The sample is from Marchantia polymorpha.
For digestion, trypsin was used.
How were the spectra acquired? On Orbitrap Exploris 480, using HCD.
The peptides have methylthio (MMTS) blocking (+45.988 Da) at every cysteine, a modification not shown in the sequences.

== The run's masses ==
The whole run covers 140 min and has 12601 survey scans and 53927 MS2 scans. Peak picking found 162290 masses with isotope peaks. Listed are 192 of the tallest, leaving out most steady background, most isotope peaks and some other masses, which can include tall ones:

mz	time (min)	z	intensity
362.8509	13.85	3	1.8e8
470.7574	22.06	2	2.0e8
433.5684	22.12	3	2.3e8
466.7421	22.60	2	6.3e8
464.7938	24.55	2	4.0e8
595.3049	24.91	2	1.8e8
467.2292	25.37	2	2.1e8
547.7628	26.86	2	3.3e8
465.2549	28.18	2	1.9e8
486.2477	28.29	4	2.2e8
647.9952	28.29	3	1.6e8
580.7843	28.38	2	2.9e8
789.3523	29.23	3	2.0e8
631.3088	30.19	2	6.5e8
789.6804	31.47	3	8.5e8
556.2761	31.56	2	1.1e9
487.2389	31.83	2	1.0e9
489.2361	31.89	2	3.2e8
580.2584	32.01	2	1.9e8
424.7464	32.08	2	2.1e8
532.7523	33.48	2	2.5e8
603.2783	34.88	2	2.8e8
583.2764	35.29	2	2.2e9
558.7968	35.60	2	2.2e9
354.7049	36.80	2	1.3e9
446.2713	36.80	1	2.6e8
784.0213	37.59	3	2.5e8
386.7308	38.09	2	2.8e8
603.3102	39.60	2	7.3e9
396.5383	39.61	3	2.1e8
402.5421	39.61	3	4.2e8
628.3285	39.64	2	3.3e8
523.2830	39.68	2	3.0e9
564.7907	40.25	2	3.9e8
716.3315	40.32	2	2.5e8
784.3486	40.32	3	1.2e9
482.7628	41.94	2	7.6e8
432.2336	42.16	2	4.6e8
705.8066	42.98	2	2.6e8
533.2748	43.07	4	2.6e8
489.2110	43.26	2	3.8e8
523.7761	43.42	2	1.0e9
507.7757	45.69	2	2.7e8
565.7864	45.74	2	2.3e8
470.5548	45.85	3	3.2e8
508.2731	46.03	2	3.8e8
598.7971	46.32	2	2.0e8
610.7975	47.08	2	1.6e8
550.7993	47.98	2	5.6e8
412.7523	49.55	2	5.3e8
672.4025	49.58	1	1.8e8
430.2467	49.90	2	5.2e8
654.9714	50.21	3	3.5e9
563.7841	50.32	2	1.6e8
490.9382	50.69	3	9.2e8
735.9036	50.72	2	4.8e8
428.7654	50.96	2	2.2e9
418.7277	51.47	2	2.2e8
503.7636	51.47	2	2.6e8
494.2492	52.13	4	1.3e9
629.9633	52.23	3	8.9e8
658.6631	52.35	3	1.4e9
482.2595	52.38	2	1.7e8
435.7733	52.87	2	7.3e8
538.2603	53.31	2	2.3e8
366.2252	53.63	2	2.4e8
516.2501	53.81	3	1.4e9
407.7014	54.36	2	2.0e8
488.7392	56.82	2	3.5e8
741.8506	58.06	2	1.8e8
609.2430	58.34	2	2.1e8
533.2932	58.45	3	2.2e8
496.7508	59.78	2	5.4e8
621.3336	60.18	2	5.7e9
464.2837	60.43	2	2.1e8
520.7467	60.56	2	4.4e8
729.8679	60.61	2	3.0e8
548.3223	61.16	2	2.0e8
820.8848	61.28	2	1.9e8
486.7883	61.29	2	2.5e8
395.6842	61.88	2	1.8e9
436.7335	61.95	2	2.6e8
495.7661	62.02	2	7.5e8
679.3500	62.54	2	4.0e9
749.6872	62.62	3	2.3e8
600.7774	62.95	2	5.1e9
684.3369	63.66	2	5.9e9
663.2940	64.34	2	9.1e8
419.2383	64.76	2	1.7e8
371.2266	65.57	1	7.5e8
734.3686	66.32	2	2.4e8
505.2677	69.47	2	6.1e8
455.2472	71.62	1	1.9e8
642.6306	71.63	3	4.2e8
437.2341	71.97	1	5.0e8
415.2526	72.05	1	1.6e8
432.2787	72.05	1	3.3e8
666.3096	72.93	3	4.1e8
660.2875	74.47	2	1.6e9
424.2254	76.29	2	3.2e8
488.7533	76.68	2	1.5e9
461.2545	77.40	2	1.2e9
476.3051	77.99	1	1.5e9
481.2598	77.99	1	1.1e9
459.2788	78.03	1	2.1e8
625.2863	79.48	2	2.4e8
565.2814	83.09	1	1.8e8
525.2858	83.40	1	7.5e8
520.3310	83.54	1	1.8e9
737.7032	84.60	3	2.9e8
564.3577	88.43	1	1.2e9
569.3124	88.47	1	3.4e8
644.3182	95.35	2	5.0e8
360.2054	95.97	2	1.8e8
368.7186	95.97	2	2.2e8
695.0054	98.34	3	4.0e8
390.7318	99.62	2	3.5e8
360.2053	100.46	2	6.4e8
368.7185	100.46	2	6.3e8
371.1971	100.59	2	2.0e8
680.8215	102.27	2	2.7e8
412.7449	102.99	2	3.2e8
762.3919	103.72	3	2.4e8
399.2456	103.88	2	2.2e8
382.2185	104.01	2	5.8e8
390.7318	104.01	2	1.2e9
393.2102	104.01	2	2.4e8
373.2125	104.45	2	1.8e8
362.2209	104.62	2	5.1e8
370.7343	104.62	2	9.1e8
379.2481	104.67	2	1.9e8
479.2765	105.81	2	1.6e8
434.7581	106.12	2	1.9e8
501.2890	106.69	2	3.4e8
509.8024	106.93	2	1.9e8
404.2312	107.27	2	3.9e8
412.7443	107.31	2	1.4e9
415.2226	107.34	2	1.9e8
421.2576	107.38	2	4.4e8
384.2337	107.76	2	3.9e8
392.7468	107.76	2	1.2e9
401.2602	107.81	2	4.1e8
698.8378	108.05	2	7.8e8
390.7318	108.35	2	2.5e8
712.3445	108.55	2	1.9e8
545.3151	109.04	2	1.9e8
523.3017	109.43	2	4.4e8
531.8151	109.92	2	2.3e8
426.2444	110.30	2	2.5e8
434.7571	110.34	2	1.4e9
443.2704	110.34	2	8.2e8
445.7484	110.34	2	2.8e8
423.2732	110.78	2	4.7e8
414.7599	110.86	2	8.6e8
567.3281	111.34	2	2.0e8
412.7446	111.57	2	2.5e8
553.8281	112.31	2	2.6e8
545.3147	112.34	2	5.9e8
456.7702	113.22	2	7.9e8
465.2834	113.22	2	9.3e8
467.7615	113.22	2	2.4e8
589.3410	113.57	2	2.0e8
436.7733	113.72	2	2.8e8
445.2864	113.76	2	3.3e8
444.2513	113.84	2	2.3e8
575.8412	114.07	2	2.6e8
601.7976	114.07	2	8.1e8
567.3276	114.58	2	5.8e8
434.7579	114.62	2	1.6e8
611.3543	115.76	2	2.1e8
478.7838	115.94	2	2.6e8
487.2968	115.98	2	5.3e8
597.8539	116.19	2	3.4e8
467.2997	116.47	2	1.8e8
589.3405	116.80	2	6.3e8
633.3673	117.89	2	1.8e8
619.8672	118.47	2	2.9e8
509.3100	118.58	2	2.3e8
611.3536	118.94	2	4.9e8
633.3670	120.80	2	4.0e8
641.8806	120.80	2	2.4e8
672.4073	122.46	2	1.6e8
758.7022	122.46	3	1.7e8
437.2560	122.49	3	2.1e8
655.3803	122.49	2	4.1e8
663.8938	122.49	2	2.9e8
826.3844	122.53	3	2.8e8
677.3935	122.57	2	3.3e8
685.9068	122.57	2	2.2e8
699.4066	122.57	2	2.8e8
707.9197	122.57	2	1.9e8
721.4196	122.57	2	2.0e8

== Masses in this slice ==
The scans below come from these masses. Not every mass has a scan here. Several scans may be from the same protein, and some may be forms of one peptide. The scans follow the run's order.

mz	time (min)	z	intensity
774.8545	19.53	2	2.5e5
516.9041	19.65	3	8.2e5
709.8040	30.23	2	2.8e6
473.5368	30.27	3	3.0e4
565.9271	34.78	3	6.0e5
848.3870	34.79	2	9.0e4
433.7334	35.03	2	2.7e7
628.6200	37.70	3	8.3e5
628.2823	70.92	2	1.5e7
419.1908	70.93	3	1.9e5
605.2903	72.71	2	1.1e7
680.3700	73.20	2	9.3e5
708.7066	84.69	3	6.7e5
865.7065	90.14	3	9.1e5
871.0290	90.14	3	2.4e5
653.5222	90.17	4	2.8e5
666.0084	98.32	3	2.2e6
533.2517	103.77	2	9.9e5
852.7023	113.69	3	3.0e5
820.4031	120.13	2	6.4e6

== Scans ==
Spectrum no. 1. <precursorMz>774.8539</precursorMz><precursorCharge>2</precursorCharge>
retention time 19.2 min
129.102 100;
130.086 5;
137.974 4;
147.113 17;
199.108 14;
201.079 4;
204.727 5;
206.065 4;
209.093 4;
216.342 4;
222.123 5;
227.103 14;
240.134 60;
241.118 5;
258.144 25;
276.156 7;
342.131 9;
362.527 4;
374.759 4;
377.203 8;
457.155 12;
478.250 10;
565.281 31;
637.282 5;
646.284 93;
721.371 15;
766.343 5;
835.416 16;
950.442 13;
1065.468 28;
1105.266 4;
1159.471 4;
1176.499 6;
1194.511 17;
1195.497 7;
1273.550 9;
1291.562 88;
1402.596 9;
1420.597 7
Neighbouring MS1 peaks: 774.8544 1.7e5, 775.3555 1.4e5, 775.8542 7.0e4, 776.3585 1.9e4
Assignments: [(147.113, "y1 +K"), (276.156, "y2 +E"), (377.203, "y3 +T"), (478.250, "y4 +T"), (565.281, "y5 +S"), (721.371, "y7 +GV"), (835.416, "y8 +N"), (950.442, "y9 +D"), (1065.468, "y10 +D"), (1194.511, "y11 +E"), (1291.562, "y12 +P"), (646.284, "y12^2"), (1420.597, "y13 +E"), (258.144, "b2 +KE"), (1273.550, "b12"), (637.282, "b12^2"), (1402.596, "b13 +E"), (129.102, "y1-H2O"), (130.086, "y1-NH3"), (1176.499, "y11-H2O"), (240.134, "b2-H2O"), (241.118, "b2-NH3"), (766.343, "precursor-NH3^2"), (199.108, "int(EP-CO)"), (209.093, "int(EP-H2O)"), (227.103, "int(EP)"), (342.131, "int(PED)"), (457.155, "int(PEDD)")]
Rank 1: KEPEDDNGVSTTEK (confident)

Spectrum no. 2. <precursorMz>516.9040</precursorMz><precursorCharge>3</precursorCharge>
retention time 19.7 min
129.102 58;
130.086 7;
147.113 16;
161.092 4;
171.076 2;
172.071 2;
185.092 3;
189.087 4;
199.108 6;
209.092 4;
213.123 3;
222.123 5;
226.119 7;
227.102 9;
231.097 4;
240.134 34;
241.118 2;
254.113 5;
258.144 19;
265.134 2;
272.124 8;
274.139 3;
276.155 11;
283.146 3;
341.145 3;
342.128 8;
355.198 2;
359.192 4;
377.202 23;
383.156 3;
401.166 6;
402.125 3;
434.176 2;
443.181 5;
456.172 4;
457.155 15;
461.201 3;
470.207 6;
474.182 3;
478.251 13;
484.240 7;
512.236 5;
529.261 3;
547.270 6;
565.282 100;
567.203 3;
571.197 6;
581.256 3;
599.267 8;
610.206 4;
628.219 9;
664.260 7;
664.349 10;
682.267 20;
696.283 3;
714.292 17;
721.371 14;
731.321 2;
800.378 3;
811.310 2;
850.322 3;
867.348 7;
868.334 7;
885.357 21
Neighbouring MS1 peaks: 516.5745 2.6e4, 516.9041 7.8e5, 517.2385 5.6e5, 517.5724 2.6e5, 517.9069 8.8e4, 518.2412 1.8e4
Same neutral mass as scan 1, in a different charge state and at about the same time. Recurring here: that scan's b2, y1, y2, y3, y4, y5 and y7.
Assignments: [(147.113, "y1 +K"), (276.155, "y2 +E"), (377.202, "y3 +T"), (478.251, "y4 +T"), (565.282, "y5 +S"), (283.146, "y5^2"), (664.349, "y6 +V"), (721.371, "y7 +G"), (258.144, "b2 +KE"), (355.198, "b3 +P"), (484.240, "b4 +E"), (599.267, "b5 +D"), (714.292, "b6 +D"), (885.357, "b8 +NG"), (443.181, "b8^2"), (129.102, "y1-H2O"), (130.086, "y1-NH3"), (359.192, "y3-H2O"), (547.270, "y5-H2O"), (274.139, "y5-H2O^2"), (240.134, "b2-H2O"), (241.118, "b2-NH3"), (581.256, "b5-H2O"), (696.283, "b6-H2O"), (811.310, "b7-NH3"), (867.348, "b8-H2O"), (868.334, "b8-NH3"), (434.176, "b8-H2O^2"), (161.092, "int(ST-CO)"), (171.076, "int(ST-H2O)"), (172.071, "int(NG)"), (189.087, "int(ST)"), (199.108, "int(EP-CO)"), (209.092, "int(EP-H2O)"), (227.102, "int(EP)"), (231.097, "int(TE)"), (342.128, "int(PED)"), (402.125, "int(DDNG)"), (457.155, "int(PEDD)"), (571.197, "int(PEDDN)"), (628.219, "int(PEDDNG)")]
Rank 1: KEPEDDNGVSTTEK (confident)

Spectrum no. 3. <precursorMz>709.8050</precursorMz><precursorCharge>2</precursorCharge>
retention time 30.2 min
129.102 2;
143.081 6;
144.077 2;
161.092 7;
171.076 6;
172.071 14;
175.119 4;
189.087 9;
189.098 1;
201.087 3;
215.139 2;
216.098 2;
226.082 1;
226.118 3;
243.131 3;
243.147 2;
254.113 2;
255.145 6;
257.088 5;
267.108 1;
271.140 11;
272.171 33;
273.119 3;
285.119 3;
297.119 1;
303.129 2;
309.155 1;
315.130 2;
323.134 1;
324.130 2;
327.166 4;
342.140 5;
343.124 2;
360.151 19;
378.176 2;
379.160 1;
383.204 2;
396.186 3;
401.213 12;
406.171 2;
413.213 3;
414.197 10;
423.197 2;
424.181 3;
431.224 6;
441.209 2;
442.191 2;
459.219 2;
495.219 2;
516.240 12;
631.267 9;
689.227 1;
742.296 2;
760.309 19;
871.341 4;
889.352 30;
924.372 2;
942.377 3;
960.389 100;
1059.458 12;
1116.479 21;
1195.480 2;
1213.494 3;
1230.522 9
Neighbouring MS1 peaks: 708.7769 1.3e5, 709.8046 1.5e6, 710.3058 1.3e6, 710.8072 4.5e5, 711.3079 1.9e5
Assignments: [(175.119, "y1 +R"), (272.171, "y2 +P"), (401.213, "y3 +E"), (516.240, "y4 +D"), (631.267, "y5 +D"), (760.309, "y6 +E"), (889.352, "y7 +E"), (960.389, "y8 +A"), (1059.458, "y9 +V"), (1116.479, "y10 +G"), (1230.522, "y11 +N"), (189.087, "b2 +ST"), (303.129, "b3 +N"), (360.151, "b4 +G"), (459.219, "b5 +V"), (255.145, "y2-NH3"), (383.204, "y3-H2O"), (742.296, "y6-H2O"), (871.341, "y7-H2O"), (942.377, "y8-H2O"), (1213.494, "y11-NH3"), (171.076, "b2-H2O"), (285.119, "b3-H2O"), (342.140, "b4-H2O"), (343.124, "b4-NH3"), (441.209, "b5-H2O"), (442.191, "b5-NH3"), (161.092, "a2"), (431.224, "a5"), (144.077, "int(NG-CO)"), (172.071, "int(NG)"), (201.087, "int(AE)"), (216.098, "int(TN)"), (271.140, "int(NGV)"), (273.119, "int(TNG)")]
Rank 1: STNGVAEEDDEPR (confident)

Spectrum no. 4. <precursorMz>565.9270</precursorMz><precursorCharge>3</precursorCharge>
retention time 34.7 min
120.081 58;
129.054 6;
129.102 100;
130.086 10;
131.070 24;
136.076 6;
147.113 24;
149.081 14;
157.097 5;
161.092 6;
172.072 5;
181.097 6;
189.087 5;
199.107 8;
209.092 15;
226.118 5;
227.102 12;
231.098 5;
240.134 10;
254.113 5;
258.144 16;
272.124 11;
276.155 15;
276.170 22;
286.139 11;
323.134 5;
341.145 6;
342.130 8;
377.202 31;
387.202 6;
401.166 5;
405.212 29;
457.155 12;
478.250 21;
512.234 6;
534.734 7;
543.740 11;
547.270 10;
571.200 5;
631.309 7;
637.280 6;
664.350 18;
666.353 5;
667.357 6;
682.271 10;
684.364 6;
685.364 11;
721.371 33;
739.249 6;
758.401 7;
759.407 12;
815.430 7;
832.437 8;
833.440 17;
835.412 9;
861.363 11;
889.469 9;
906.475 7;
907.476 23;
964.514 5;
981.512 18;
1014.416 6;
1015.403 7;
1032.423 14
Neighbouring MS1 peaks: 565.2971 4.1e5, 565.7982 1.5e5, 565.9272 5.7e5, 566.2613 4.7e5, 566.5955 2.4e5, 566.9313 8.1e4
Compared with scan 1, the neutral mass is about 147.07 Da heavier. The peaks in common include scan 1's y1, y2, y3, y4, y7 and y8. Moved by the same mass: scan 1's b2 to 405.212 (b3 here).
Assignments: [(147.113, "y1 +K"), (276.155, "y2 +E"), (377.202, "y3 +T"), (478.250, "y4 +T"), (664.350, "y6 +VS"), (721.371, "y7 +G"), (835.412, "y8 +N"), (276.170, "b2 +FK"), (405.212, "b3 +E"), (631.309, "b5 +PE"), (861.363, "b7 +DD"), (1032.423, "b9 +NG"), (129.102, "y1-H2O"), (130.086, "y1-NH3"), (258.144, "y2-H2O"), (547.270, "y5-H2O"), (637.280, "y12-H2O^2"), (387.202, "b3-H2O"), (1014.416, "b9-H2O"), (1015.403, "b9-NH3"), (157.097, "int(GV)"), (161.092, "int(ST-CO)"), (172.072, "int(NG)"), (189.087, "int(ST)"), (199.107, "int(EP-CO)"), (209.092, "int(EP-H2O)"), (227.102, "int(EP)"), (231.098, "int(TE)"), (342.130, "int(PED)"), (457.155, "int(PEDD)"), (571.200, "int(PEDDN)"), (120.081, "imm F")]
Rank 1: FKEPEDDNGVSTTEK (confident)

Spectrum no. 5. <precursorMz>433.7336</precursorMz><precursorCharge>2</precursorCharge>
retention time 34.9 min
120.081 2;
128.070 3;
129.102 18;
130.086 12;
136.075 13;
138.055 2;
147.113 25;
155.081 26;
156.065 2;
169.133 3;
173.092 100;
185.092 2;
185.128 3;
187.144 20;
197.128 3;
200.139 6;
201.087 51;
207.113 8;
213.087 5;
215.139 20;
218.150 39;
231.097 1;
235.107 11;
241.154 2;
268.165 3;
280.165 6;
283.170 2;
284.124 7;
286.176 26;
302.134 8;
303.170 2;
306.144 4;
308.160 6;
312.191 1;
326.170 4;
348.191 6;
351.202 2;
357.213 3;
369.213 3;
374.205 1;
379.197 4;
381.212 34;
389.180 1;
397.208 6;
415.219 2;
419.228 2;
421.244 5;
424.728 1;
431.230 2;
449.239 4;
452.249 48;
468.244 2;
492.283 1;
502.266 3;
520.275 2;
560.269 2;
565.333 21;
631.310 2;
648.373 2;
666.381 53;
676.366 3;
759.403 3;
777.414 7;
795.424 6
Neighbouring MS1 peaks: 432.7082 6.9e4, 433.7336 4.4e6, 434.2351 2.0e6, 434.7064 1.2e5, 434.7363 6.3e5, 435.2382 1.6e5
Assignments: [(147.113, "y1 +K"), (218.150, "y2 +A"), (381.212, "y3 +Y"), (452.249, "y4 +A"), (565.333, "y5 +L"), (283.170, "y5^2"), (666.381, "y6 +T"), (795.424, "y7 +E"), (201.087, "b2 +AE"), (302.134, "b3 +T"), (415.219, "b4 +L"), (129.102, "y1-H2O"), (130.086, "y1-NH3"), (200.139, "y2-H2O"), (648.373, "y6-H2O"), (777.414, "y7-H2O"), (284.124, "b3-H2O"), (397.208, "b4-H2O"), (468.244, "b5-H2O"), (631.310, "b6-H2O"), (173.092, "a2"), (424.728, "precursor-H2O^2"), (185.128, "int(LA)"), (187.144, "int(TL-CO)"), (197.128, "int(TL-H2O)"), (207.113, "int(AY-CO)"), (213.087, "int(ET-H2O)"), (215.139, "int(TL)"), (231.097, "int(ET)"), (235.107, "int(AY)"), (268.165, "int(TLA-H2O)"), (286.176, "int(TLA)"), (306.144, "int(AYA)"), (348.191, "int(LAY)"), (419.228, "int(LAYA)"), (449.239, "int(TLAY)"), (136.075, "imm Y")]
Rank 1: AETLAYAK (confident)

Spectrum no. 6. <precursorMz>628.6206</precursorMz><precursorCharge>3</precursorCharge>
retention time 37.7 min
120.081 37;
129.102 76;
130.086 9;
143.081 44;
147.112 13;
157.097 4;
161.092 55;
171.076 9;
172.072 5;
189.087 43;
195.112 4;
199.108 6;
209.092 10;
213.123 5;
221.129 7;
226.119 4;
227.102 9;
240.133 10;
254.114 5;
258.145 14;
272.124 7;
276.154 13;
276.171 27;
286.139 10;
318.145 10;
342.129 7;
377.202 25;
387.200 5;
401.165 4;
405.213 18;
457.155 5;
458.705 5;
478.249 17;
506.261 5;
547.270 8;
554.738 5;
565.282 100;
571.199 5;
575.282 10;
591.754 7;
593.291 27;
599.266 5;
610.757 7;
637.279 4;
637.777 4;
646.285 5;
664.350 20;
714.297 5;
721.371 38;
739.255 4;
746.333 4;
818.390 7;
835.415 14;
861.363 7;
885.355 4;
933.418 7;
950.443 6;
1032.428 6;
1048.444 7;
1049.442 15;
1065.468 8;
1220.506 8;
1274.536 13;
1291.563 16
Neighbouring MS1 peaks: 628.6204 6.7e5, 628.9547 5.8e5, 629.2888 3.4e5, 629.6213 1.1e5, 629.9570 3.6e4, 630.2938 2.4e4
Against scan 4, the neutral mass is about 188.08 Da heavier. Recurring here: that scan's y1, y2, y3, y4, y6, y7 and y8. Shifted by that mass: that scan's b3 to 593.291 (b5 here), b7 to 1049.442 (b9 here), b9 to 1220.506 (b11 here).
Assignments: [(147.112, "y1 +K"), (276.154, "y2 +E"), (377.202, "y3 +T"), (478.249, "y4 +T"), (565.282, "y5 +S"), (664.350, "y6 +V"), (721.371, "y7 +G"), (835.415, "y8 +N"), (950.443, "y9 +D"), (1065.468, "y10 +D"), (1291.563, "y12 +PE"), (646.285, "y12^2"), (189.087, "b2 +ST"), (593.291, "b5 +FKE"), (1049.442, "b9"), (1220.506, "b11 +NG"), (610.757, "b11^2"), (129.102, "y1-H2O"), (130.086, "y1-NH3"), (258.145, "y2-H2O"), (547.270, "y5-H2O"), (818.390, "y8-NH3"), (933.418, "y9-NH3"), (1048.444, "y10-NH3"), (1274.536, "y12-NH3"), (637.279, "y12-H2O^2"), (637.777, "y12-NH3^2"), (171.076, "b2-H2O"), (318.145, "b3-H2O"), (575.282, "b5-H2O"), (458.705, "b8-H2O^2"), (161.092, "a2"), (157.097, "int(GV)"), (172.072, "int(NG)"), (199.108, "int(EP-CO)"), (209.092, "int(EP-H2O)"), (227.102, "int(EP)"), (276.171, "int(FK)"), (342.129, "int(PED)"), (387.200, "int(FKE-H2O)"), (405.213, "int(FKE)"), (457.155, "int(PEDD)"), (506.261, "int(TFKE)"), (571.199, "int(PEDDN)"), (120.081, "imm F")]
Rank 1: STFKEPEDDNGVSTTEK (confident)

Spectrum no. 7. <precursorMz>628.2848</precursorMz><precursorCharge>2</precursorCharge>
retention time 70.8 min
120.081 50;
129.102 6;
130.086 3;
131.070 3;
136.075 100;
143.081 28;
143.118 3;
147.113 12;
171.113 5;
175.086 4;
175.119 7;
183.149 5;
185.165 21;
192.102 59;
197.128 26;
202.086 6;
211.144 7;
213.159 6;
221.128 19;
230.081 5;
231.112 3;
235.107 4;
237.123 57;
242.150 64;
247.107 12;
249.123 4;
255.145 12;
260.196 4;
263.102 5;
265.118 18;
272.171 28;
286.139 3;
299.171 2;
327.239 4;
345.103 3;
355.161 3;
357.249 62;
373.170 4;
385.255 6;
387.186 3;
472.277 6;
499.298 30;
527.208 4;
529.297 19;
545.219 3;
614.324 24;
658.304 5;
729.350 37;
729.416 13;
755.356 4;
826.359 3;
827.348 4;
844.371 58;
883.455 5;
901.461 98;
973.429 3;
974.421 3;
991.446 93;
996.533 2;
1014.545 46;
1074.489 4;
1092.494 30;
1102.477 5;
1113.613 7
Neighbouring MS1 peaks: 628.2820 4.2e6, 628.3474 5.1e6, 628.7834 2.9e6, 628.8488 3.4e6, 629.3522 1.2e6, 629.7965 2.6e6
Assignments: [(175.119, "y1 +R"), (272.171, "y2 +P"), (385.255, "y3 +L"), (499.298, "y4 +N"), (614.324, "y5 +D"), (729.350, "y6 +D"), (844.371, "y7 +D"), (991.446, "y8 +F"), (1092.494, "y9 +T"), (265.118, "b2 +YT"), (527.208, "b4 +FD"), (255.145, "y2-NH3"), (827.348, "y7-NH3"), (973.429, "y8-H2O"), (974.421, "y8-NH3"), (1074.489, "y9-H2O"), (247.107, "b2-H2O"), (237.123, "a2"), (183.149, "int(LP-CO)"), (211.144, "int(LP)"), (221.128, "int(TF-CO)"), (231.112, "int(TF-H2O)"), (235.107, "int(FD-CO)"), (249.123, "int(TF)"), (263.102, "int(FD)"), (345.103, "int(DDN)"), (120.081, "imm F"), (136.075, "imm Y")]
Rank 1: YTFDDDNLPR (confident)
Looks chimeric with: AAVIGDTVGDPLK, 2+, precursor 628.35. Ions: b2 143.081, y1 147.113, b3 242.150, y2 260.196, y3 357.249, y4 472.277, y5 529.297, y7 729.416, y9 901.461, y10 1014.545, y11 1113.613

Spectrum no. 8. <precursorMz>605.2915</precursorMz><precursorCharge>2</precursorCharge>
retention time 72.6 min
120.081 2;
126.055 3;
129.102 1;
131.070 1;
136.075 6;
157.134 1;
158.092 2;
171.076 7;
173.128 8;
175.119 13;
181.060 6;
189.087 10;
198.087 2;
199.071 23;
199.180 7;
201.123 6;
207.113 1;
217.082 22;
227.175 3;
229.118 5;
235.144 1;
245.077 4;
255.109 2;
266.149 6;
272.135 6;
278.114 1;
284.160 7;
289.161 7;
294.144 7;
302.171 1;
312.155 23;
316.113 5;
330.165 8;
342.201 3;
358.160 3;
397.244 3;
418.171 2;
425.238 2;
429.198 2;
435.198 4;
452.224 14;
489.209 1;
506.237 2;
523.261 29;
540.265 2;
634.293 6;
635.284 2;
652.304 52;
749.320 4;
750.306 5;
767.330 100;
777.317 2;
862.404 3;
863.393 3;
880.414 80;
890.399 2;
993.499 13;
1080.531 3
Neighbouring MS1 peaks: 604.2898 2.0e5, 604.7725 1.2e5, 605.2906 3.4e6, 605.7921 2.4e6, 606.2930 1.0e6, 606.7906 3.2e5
Assignments: [(175.119, "y1 +R"), (289.161, "y2 +N"), (452.224, "y3 +Y"), (523.261, "y4 +A"), (652.304, "y5 +E"), (767.330, "y6 +D"), (880.414, "y7 +L"), (993.499, "y8 +I"), (1080.531, "y9 +S"), (217.082, "b2 +ES"), (330.165, "b3 +I"), (158.092, "y1-NH3"), (272.135, "y2-NH3"), (435.198, "y3-NH3"), (506.237, "y4-NH3"), (634.293, "y5-H2O"), (749.320, "y6-H2O"), (750.306, "y6-NH3"), (862.404, "y7-H2O"), (863.393, "y7-NH3"), (199.071, "b2-H2O"), (312.155, "b3-H2O"), (425.238, "b4-H2O"), (540.265, "b5-H2O"), (189.087, "a2"), (302.171, "a3"), (173.128, "int(SI-CO)"), (199.180, "int(IL-CO)"), (201.123, "int(SI)"), (227.175, "int(IL)"), (229.118, "int(LD)"), (245.077, "int(DE)"), (278.114, "int(YN)"), (316.113, "int(DEA)"), (342.201, "int(ILD)"), (358.160, "int(LDE)"), (429.198, "int(LDEA)"), (136.075, "imm Y")]
Rank 1: ESILDEAYNR (confident)

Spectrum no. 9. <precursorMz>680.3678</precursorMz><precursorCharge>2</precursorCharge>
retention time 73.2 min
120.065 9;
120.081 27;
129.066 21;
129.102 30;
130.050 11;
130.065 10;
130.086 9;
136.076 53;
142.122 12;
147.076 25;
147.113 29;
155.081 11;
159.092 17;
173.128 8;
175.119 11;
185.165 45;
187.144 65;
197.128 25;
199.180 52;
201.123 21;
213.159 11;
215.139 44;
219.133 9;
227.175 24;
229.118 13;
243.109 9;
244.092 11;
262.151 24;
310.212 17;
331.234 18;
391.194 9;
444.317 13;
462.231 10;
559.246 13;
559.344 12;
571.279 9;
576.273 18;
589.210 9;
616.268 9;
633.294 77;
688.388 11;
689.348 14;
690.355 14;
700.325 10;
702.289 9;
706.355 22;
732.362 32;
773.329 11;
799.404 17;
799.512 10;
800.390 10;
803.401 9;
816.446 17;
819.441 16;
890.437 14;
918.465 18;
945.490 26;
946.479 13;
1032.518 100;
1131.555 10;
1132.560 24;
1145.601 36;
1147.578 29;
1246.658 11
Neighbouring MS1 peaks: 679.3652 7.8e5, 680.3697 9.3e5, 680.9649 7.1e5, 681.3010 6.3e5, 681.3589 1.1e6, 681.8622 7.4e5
Assignments: [(147.113, "y1 +K"), (331.234, "y3 +AL"), (444.317, "y4 +L"), (559.344, "y5 +D"), (688.388, "y6 +E"), (816.446, "y7 +Q"), (945.490, "y8 +E"), (1032.518, "y9 +S"), (1145.601, "y10 +I"), (1246.658, "y11 +T"), (215.139, "b2 +LT"), (129.102, "y1-H2O"), (130.086, "y1-NH3"), (197.128, "b2-H2O"), (310.212, "b3-H2O"), (187.144, "a2")]
Rank 1: LTISEQEDLALK (confident)

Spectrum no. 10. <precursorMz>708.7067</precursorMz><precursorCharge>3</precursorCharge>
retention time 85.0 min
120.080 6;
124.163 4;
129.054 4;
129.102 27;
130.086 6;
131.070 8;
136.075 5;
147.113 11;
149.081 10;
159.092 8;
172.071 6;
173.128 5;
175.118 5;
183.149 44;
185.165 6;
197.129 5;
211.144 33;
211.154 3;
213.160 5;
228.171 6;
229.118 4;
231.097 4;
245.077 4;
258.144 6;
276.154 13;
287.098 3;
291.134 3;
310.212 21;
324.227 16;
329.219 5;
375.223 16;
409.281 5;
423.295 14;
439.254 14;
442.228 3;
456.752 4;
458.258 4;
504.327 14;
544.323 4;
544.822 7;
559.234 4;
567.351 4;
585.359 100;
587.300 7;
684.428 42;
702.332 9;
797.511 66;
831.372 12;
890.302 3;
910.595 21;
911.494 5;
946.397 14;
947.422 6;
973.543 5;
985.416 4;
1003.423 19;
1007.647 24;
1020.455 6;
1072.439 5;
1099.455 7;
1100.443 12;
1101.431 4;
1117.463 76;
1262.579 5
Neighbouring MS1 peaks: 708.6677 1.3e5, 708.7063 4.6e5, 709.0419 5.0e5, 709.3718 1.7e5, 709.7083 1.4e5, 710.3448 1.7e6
Assignments: [(147.113, "y1 +K"), (276.154, "y2 +E"), (375.223, "y3 +V"), (585.359, "y5 +PL"), (684.428, "y6 +V"), (797.511, "y7 +L"), (910.595, "y8 +L"), (1007.647, "y9 +P"), (504.327, "y9^2"), (228.171, "b2 +KV"), (329.219, "b3 +T"), (458.258, "b4 +E"), (587.300, "b5 +E"), (702.332, "b6 +D"), (831.372, "b7 +E"), (946.397, "b8 +D"), (1003.423, "b9 +G"), (1117.463, "b10 +N"), (559.234, "b10^2"), (129.102, "y1-H2O"), (130.086, "y1-NH3"), (258.144, "y2-H2O"), (567.351, "y5-H2O"), (211.144, "b2-NH3"), (985.416, "b9-H2O"), (1099.455, "b10-H2O"), (1100.443, "b10-NH3"), (172.071, "int(GN)"), (185.165, "int(LV-CO)"), (197.129, "int(VP)"), (213.160, "int(LV)"), (229.118, "int(VE)"), (231.097, "int(TE)"), (245.077, "int(ED)"), (287.098, "int(DGN)"), (310.212, "int(LVP)"), (324.227, "int(PLL)"), (409.281, "int(VPLV)"), (423.295, "int(PLLV)"), (439.254, "int(PLVE)")]
Rank 1: KVTEEDEDGNPLLVPLVEK (confident)

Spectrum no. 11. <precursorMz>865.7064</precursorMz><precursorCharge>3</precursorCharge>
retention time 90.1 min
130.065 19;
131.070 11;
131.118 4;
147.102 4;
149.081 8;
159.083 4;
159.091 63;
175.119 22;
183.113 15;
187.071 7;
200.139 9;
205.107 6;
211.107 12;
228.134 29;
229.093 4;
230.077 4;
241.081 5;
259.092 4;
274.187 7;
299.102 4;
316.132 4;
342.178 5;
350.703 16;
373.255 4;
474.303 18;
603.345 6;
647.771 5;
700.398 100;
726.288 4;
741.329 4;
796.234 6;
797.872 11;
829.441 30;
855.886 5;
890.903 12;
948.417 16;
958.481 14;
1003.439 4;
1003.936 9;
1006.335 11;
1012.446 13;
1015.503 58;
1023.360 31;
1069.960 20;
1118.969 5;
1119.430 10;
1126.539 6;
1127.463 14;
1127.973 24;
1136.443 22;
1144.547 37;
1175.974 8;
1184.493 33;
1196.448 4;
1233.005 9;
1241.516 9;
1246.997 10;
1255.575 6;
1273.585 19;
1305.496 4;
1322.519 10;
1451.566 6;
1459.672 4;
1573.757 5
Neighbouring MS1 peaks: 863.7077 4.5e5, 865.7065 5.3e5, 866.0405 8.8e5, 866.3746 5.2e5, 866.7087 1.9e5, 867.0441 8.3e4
Assignments: [(175.119, "y1 +R"), (274.187, "y2 +V"), (373.255, "y3 +V"), (474.303, "y4 +T"), (603.345, "y5 +E"), (700.398, "y6 +P"), (350.703, "y6^2"), (829.441, "y7 +E"), (958.481, "y8 +E"), (1015.503, "y9 +G"), (1144.547, "y10 +E"), (1273.585, "y11 +E"), (1459.672, "y12 +W"), (890.903, "y15^2 +AD(na)L"), (948.417, "y16^2 +D"), (1012.446, "y17^2 +Q"), (1069.960, "y18^2 +D"), (1127.463, "y19^2 +D"), (1184.493, "y20^2 +N"), (1241.516, "y21^2 +N"), (228.134, "b2 +LN"), (342.178, "b3 +N"), (1023.360, "b9"), (1136.443, "b10 +L"), (1322.519, "b11 +W"), (1451.566, "b12 +E"), (1126.539, "y10-H2O"), (1255.575, "y11-H2O"), (1003.439, "y17-H2O^2"), (1003.936, "y17-NH3^2"), (1175.974, "y20-NH3^2"), (1233.005, "y21-NH3^2"), (211.107, "b2-NH3"), (1006.335, "b9-NH3"), (1305.496, "b11-NH3"), (200.139, "a2"), (187.071, "int(DA)"), (229.093, "int(NN)"), (230.077, "int(ND)"), (241.081, "int(EE-H2O)"), (259.092, "int(EE)"), (159.091, "imm W"), (1127.973, "y19^2 isotope")]
Rank 1: LNNDDQDADLWEEGEEPETVVR, carrying a sodium ion in place of a proton (+21.982 Da) at an undetermined site (fairly confident)

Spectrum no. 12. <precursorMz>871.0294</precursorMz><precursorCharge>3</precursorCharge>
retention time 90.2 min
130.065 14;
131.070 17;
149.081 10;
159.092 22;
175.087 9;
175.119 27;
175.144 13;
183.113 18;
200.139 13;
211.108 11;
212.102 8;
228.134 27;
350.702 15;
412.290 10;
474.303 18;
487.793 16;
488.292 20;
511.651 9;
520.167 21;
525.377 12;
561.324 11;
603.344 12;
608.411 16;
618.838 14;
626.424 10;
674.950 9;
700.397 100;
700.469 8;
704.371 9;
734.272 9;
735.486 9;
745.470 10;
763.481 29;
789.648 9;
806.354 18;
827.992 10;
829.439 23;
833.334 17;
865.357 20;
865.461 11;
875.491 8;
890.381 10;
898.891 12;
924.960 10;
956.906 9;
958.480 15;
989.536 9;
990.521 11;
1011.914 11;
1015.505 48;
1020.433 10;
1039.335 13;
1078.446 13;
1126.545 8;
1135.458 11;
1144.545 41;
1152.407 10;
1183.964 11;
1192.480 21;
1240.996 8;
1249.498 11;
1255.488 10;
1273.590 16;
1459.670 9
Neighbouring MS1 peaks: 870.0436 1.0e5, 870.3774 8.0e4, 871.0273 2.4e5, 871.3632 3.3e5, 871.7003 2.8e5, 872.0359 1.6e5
Compared with scan 11, this peptide measures about 15.97 Da heavier. Shared peaks include that scan's y6, y6^2, y7, y8, y9, y10, y11 and y12. Moved by the same mass, divided by the ion's charge: that scan's b9 to 1039.335, b10 to 1152.407, y15^2 to 898.891, y17^2 to 1020.433, y19^2 to 1135.458.
Assignments: [(175.119, "y1 +R"), (474.303, "y4 +TVV"), (603.344, "y5 +E"), (700.397, "y6 +P"), (350.702, "y6^2"), (829.439, "y7 +E"), (958.480, "y8 +E"), (1015.505, "y9 +G"), (1144.545, "y10 +E"), (1273.590, "y11 +E"), (1459.670, "y12 +W"), (898.891, "y15^2 +AD(ca)L"), (1020.433, "y17^2 +QD"), (1135.458, "y19^2 +DD"), (1192.480, "y20^2 +N"), (1249.498, "y21^2 +N"), (833.334, "y21^3"), (228.134, "b2 +LN"), (1039.335, "b9"), (1152.407, "b10 +L"), (1126.545, "y10-H2O"), (890.381, "y15-NH3^2"), (1011.914, "y17-NH3^2"), (1183.964, "y20-NH3^2"), (1240.996, "y21-NH3^2"), (211.108, "b2-NH3"), (200.139, "a2"), (865.357, "precursor-NH3^3"), (159.092, "imm W")]
Rank 1: LNNDDQDADLWEEGEEPETVVR, carrying a calcium ion in place of two protons (+37.947 Da) at an undetermined site (fairly confident)

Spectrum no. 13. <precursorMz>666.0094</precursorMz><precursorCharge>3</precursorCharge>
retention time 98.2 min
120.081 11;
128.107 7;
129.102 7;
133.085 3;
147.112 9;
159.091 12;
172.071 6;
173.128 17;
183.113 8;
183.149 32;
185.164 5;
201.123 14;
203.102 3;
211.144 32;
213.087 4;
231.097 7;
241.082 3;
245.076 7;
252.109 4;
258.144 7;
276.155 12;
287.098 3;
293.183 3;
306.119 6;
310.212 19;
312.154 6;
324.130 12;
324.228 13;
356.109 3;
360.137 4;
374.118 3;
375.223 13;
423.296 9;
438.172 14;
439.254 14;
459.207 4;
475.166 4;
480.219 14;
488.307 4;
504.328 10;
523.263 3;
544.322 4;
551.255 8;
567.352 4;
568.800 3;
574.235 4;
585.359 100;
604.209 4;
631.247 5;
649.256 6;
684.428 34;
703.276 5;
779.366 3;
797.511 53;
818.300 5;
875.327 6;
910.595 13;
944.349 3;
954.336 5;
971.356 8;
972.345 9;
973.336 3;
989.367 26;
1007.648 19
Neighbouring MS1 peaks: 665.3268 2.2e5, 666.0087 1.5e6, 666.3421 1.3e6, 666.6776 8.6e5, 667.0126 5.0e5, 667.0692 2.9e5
Against scan 10, this peptide measures about 128.09 Da lighter. The peaks in common include that scan's y2, y3, y5, y6, y7, y8, y9 and y9^2. Shifted by that mass: that scan's b3 to 201.123 (b2 here), b5 to 459.207 (b4 here), b6 to 574.235 (b5 here), b7 to 703.276 (b6 here), b8 to 818.300 (b7 here).
Assignments: [(147.112, "y1 +K"), (276.155, "y2 +E"), (375.223, "y3 +V"), (488.307, "y4 +L"), (585.359, "y5 +P"), (293.183, "y5^2"), (684.428, "y6 +V"), (797.511, "y7 +L"), (910.595, "y8 +L"), (1007.648, "y9 +P"), (504.328, "y9^2"), (201.123, "b2 +VT"), (459.207, "b4 +EE"), (574.235, "b5 +D"), (703.276, "b6 +E"), (818.300, "b7 +D"), (875.327, "b8 +G"), (989.367, "b9 +N"), (129.102, "y1-H2O"), (258.144, "y2-H2O"), (567.352, "y5-H2O"), (183.113, "b2-H2O"), (312.154, "b3-H2O"), (971.356, "b9-H2O"), (972.345, "b9-NH3"), (173.128, "a2"), (172.071, "int(GN)"), (183.149, "int(PL-CO)"), (203.102, "int(TE-CO)"), (211.144, "int(PL)"), (213.087, "int(TE-H2O)"), (231.097, "int(TE)"), (245.076, "int(ED)"), (287.098, "int(DGN)"), (310.212, "int(LVP)"), (324.228, "int(PLL)"), (356.109, "int(EED-H2O)"), (360.137, "int(TEE)"), (374.118, "int(EED)"), (423.296, "int(PLLV)"), (439.254, "int(PLVE)"), (475.166, "int(TEED)")]
Rank 1: VTEEDEDGNPLLVPLVEK (confident)

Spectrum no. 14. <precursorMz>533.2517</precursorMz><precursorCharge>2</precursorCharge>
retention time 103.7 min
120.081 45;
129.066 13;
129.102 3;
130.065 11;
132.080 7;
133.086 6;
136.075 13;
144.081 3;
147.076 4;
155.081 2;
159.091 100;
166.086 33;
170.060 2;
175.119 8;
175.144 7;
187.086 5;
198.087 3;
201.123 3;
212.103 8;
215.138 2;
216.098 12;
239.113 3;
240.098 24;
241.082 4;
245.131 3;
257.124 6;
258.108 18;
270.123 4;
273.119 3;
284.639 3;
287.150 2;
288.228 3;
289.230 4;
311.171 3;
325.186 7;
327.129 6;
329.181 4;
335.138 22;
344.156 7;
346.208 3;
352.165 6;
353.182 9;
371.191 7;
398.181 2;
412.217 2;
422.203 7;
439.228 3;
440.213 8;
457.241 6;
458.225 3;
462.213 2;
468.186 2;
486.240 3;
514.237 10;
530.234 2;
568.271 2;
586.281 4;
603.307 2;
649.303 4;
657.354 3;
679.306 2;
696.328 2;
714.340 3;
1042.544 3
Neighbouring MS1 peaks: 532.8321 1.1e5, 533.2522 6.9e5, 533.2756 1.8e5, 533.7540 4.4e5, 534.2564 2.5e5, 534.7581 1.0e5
Assignments: [(166.086, "y1 +F"), (352.165, "y2 +W"), (258.108, "b2 +EQ"), (371.191, "b3 +L"), (458.225, "b4 +S"), (586.281, "b5 +Q"), (714.340, "b6 +Q"), (462.213, "y3-H2O"), (240.098, "b2-H2O"), (241.082, "b2-NH3"), (353.182, "b3-H2O"), (440.213, "b4-H2O"), (568.271, "b5-H2O"), (696.328, "b6-H2O"), (198.087, "int(SQ-H2O)"), (201.123, "int(LS)"), (216.098, "int(SQ)"), (257.124, "int(QQ)"), (311.171, "int(QLS-H2O)"), (329.181, "int(QLS)"), (344.156, "int(SQQ)"), (457.241, "int(QLSQ)"), (530.234, "int(SQQW)"), (120.081, "imm F"), (159.091, "imm W")]
Rank 1: EQLSQQWF (confident)

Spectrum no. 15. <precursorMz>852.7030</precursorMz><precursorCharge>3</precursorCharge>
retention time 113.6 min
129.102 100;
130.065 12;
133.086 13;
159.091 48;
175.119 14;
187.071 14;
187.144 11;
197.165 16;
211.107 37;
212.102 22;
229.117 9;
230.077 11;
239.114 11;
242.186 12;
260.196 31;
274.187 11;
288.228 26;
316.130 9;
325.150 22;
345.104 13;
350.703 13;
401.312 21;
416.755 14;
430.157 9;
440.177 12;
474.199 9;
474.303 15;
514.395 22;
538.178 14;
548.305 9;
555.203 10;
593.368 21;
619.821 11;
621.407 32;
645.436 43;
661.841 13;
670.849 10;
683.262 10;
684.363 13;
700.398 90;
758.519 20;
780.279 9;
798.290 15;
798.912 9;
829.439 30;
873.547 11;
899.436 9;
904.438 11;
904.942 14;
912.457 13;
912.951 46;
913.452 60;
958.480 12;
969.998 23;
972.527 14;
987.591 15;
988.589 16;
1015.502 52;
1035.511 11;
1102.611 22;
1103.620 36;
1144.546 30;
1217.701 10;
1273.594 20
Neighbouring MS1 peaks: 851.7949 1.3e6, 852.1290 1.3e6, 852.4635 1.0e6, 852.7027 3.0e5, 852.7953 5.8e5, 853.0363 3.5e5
Relative to scan 11, the neutral mass is about 39.01 Da lighter. The peaks in common include scan 11's y4, y6, y6^2, y7, y8, y9, y10 and y11.
Assignments: [(175.119, "y1 +R"), (274.187, "y2 +V"), (474.303, "y4 +TV"), (700.398, "y6 +PE"), (350.703, "y6^2"), (829.439, "y7 +E"), (958.480, "y8 +E"), (1015.502, "y9 +G"), (1144.546, "y10 +E"), (1273.594, "y11 +E"), (211.107, "b2 +LN(-nh3)"), (325.150, "b3 +N"), (440.177, "b4 +D"), (555.203, "b5 +D"), (683.262, "b6 +Q"), (798.290, "b7 +D"), (538.178, "b5-NH3"), (780.279, "b7-H2O"), (345.104, "int(NDD)"), (430.157, "int(DQDA)"), (159.091, "imm W")]
Rank 1: LN(-nh3)NDDQDADLWEEGEEPETVVR (leaning); or LNN(-nh3)DDQDADLWEEGEEPETVVR (doubtful)

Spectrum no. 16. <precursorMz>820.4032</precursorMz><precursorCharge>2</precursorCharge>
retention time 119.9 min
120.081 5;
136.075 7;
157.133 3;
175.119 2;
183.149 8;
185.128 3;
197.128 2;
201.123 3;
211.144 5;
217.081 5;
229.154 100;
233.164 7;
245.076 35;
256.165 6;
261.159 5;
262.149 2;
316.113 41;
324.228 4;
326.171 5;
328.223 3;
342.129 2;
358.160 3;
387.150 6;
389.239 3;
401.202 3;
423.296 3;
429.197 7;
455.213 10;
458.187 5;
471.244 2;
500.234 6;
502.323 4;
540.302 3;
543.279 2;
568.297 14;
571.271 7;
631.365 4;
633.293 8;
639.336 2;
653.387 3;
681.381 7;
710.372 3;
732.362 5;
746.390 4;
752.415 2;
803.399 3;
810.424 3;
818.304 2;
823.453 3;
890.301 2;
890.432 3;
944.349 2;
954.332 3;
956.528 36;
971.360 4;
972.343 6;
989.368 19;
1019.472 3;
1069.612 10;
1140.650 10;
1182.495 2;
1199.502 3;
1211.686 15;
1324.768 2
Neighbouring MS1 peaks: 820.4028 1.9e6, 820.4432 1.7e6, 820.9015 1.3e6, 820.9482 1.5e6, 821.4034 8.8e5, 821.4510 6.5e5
Relative to scan 13, this peptide measures about 356.21 Da lighter. The peaks in common include that scan's b2, b7 and b9. Moved by the same mass: scan 13's y6 to 328.223 (y3 here).
Assignments: [(229.154, "y2 +PL"), (328.223, "y3 +V"), (201.123, "b2 +VT"), (818.304, "b7"), (989.368, "b9 +GN"), (1199.502, "b11 +PL"), (211.144, "y2-H2O"), (423.296, "y4-H2O"), (971.360, "b9-H2O"), (972.343, "b9-NH3"), (324.228, "int(PLL)")]
Rank 1: VTEEDEDGNPLLVPL (fairly confident)

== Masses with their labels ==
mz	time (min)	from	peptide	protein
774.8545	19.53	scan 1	KEPEDDNGVSTTEK	Putative rRNA methyltransferase (A0A176W1Q6)
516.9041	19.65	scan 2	KEPEDDNGVSTTEK	Putative rRNA methyltransferase (A0A176W1Q6)
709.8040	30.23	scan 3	STNGVAEEDDEPR	Putative rRNA methyltransferase (A0A176W1Q6)
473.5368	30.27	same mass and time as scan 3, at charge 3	STNGVAEEDDEPR	Putative rRNA methyltransferase (A0A176W1Q6)
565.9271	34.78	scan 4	FKEPEDDNGVSTTEK	Putative rRNA methyltransferase (A0A176W1Q6)
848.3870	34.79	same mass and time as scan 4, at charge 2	FKEPEDDNGVSTTEK	Putative rRNA methyltransferase (A0A176W1Q6)
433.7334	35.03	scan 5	AETLAYAK	Putative rRNA methyltransferase (A0A176W1Q6)
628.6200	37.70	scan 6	STFKEPEDDNGVSTTEK	Putative rRNA methyltransferase (A0A176W1Q6)
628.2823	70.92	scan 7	YTFDDDNLPR	Putative rRNA methyltransferase (A0A176W1Q6)
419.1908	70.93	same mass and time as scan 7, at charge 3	YTFDDDNLPR	Putative rRNA methyltransferase (A0A176W1Q6)
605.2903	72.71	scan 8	ESILDEAYNR	Putative rRNA methyltransferase (A0A176W1Q6)
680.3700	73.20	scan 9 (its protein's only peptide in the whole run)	LTISEQEDLALK	ATP-dependent RNA helicase (A0A176VZ90) (rests on one peptide)
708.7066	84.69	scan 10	KVTEEDEDGNPLLVPLVEK	Putative rRNA methyltransferase (A0A176W1Q6)
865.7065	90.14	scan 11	LNNDDQDADLWEEGEEPETVVR with a sodium ion in place of a proton (+21.982 Da) (unlocalised)	Putative rRNA methyltransferase (A0A176W1Q6)
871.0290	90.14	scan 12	LNNDDQDADLWEEGEEPETVVR with a calcium ion in place of two protons (+37.947 Da); the site is not settled	Putative rRNA methyltransferase (A0A176W1Q6)
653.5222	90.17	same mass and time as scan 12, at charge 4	LNNDDQDADLWEEGEEPETVVR plus a calcium ion in place of two protons (+37.947 Da), site not determined	Putative rRNA methyltransferase (A0A176W1Q6)
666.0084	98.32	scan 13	VTEEDEDGNPLLVPLVEK	Putative rRNA methyltransferase (A0A176W1Q6)
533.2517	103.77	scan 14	EQLSQQWF	Putative rRNA methyltransferase (A0A176W1Q6)
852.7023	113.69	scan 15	LN(-nh3)NDDQDADLWEEGEEPETVVR (uncertain)	Putative rRNA methyltransferase (A0A176W1Q6), if the peptide is right
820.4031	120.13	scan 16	VTEEDEDGNPLLVPL	Putative rRNA methyltransferase (A0A176W1Q6)

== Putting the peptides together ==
- Scans 1, 2, 3, 4, 5, 6, 7, 8, 10, 11, 12, 13, 14 and 16: 12 peptides of Putative rRNA methyltransferase (AXG93_1774s1070, A0A176W1Q6). These scans cover residues 520-541, 545-563, 569-576, 582-598, 611-623, 661-668 and 677-696 of its 866 residues. Scan 15 may belong here too.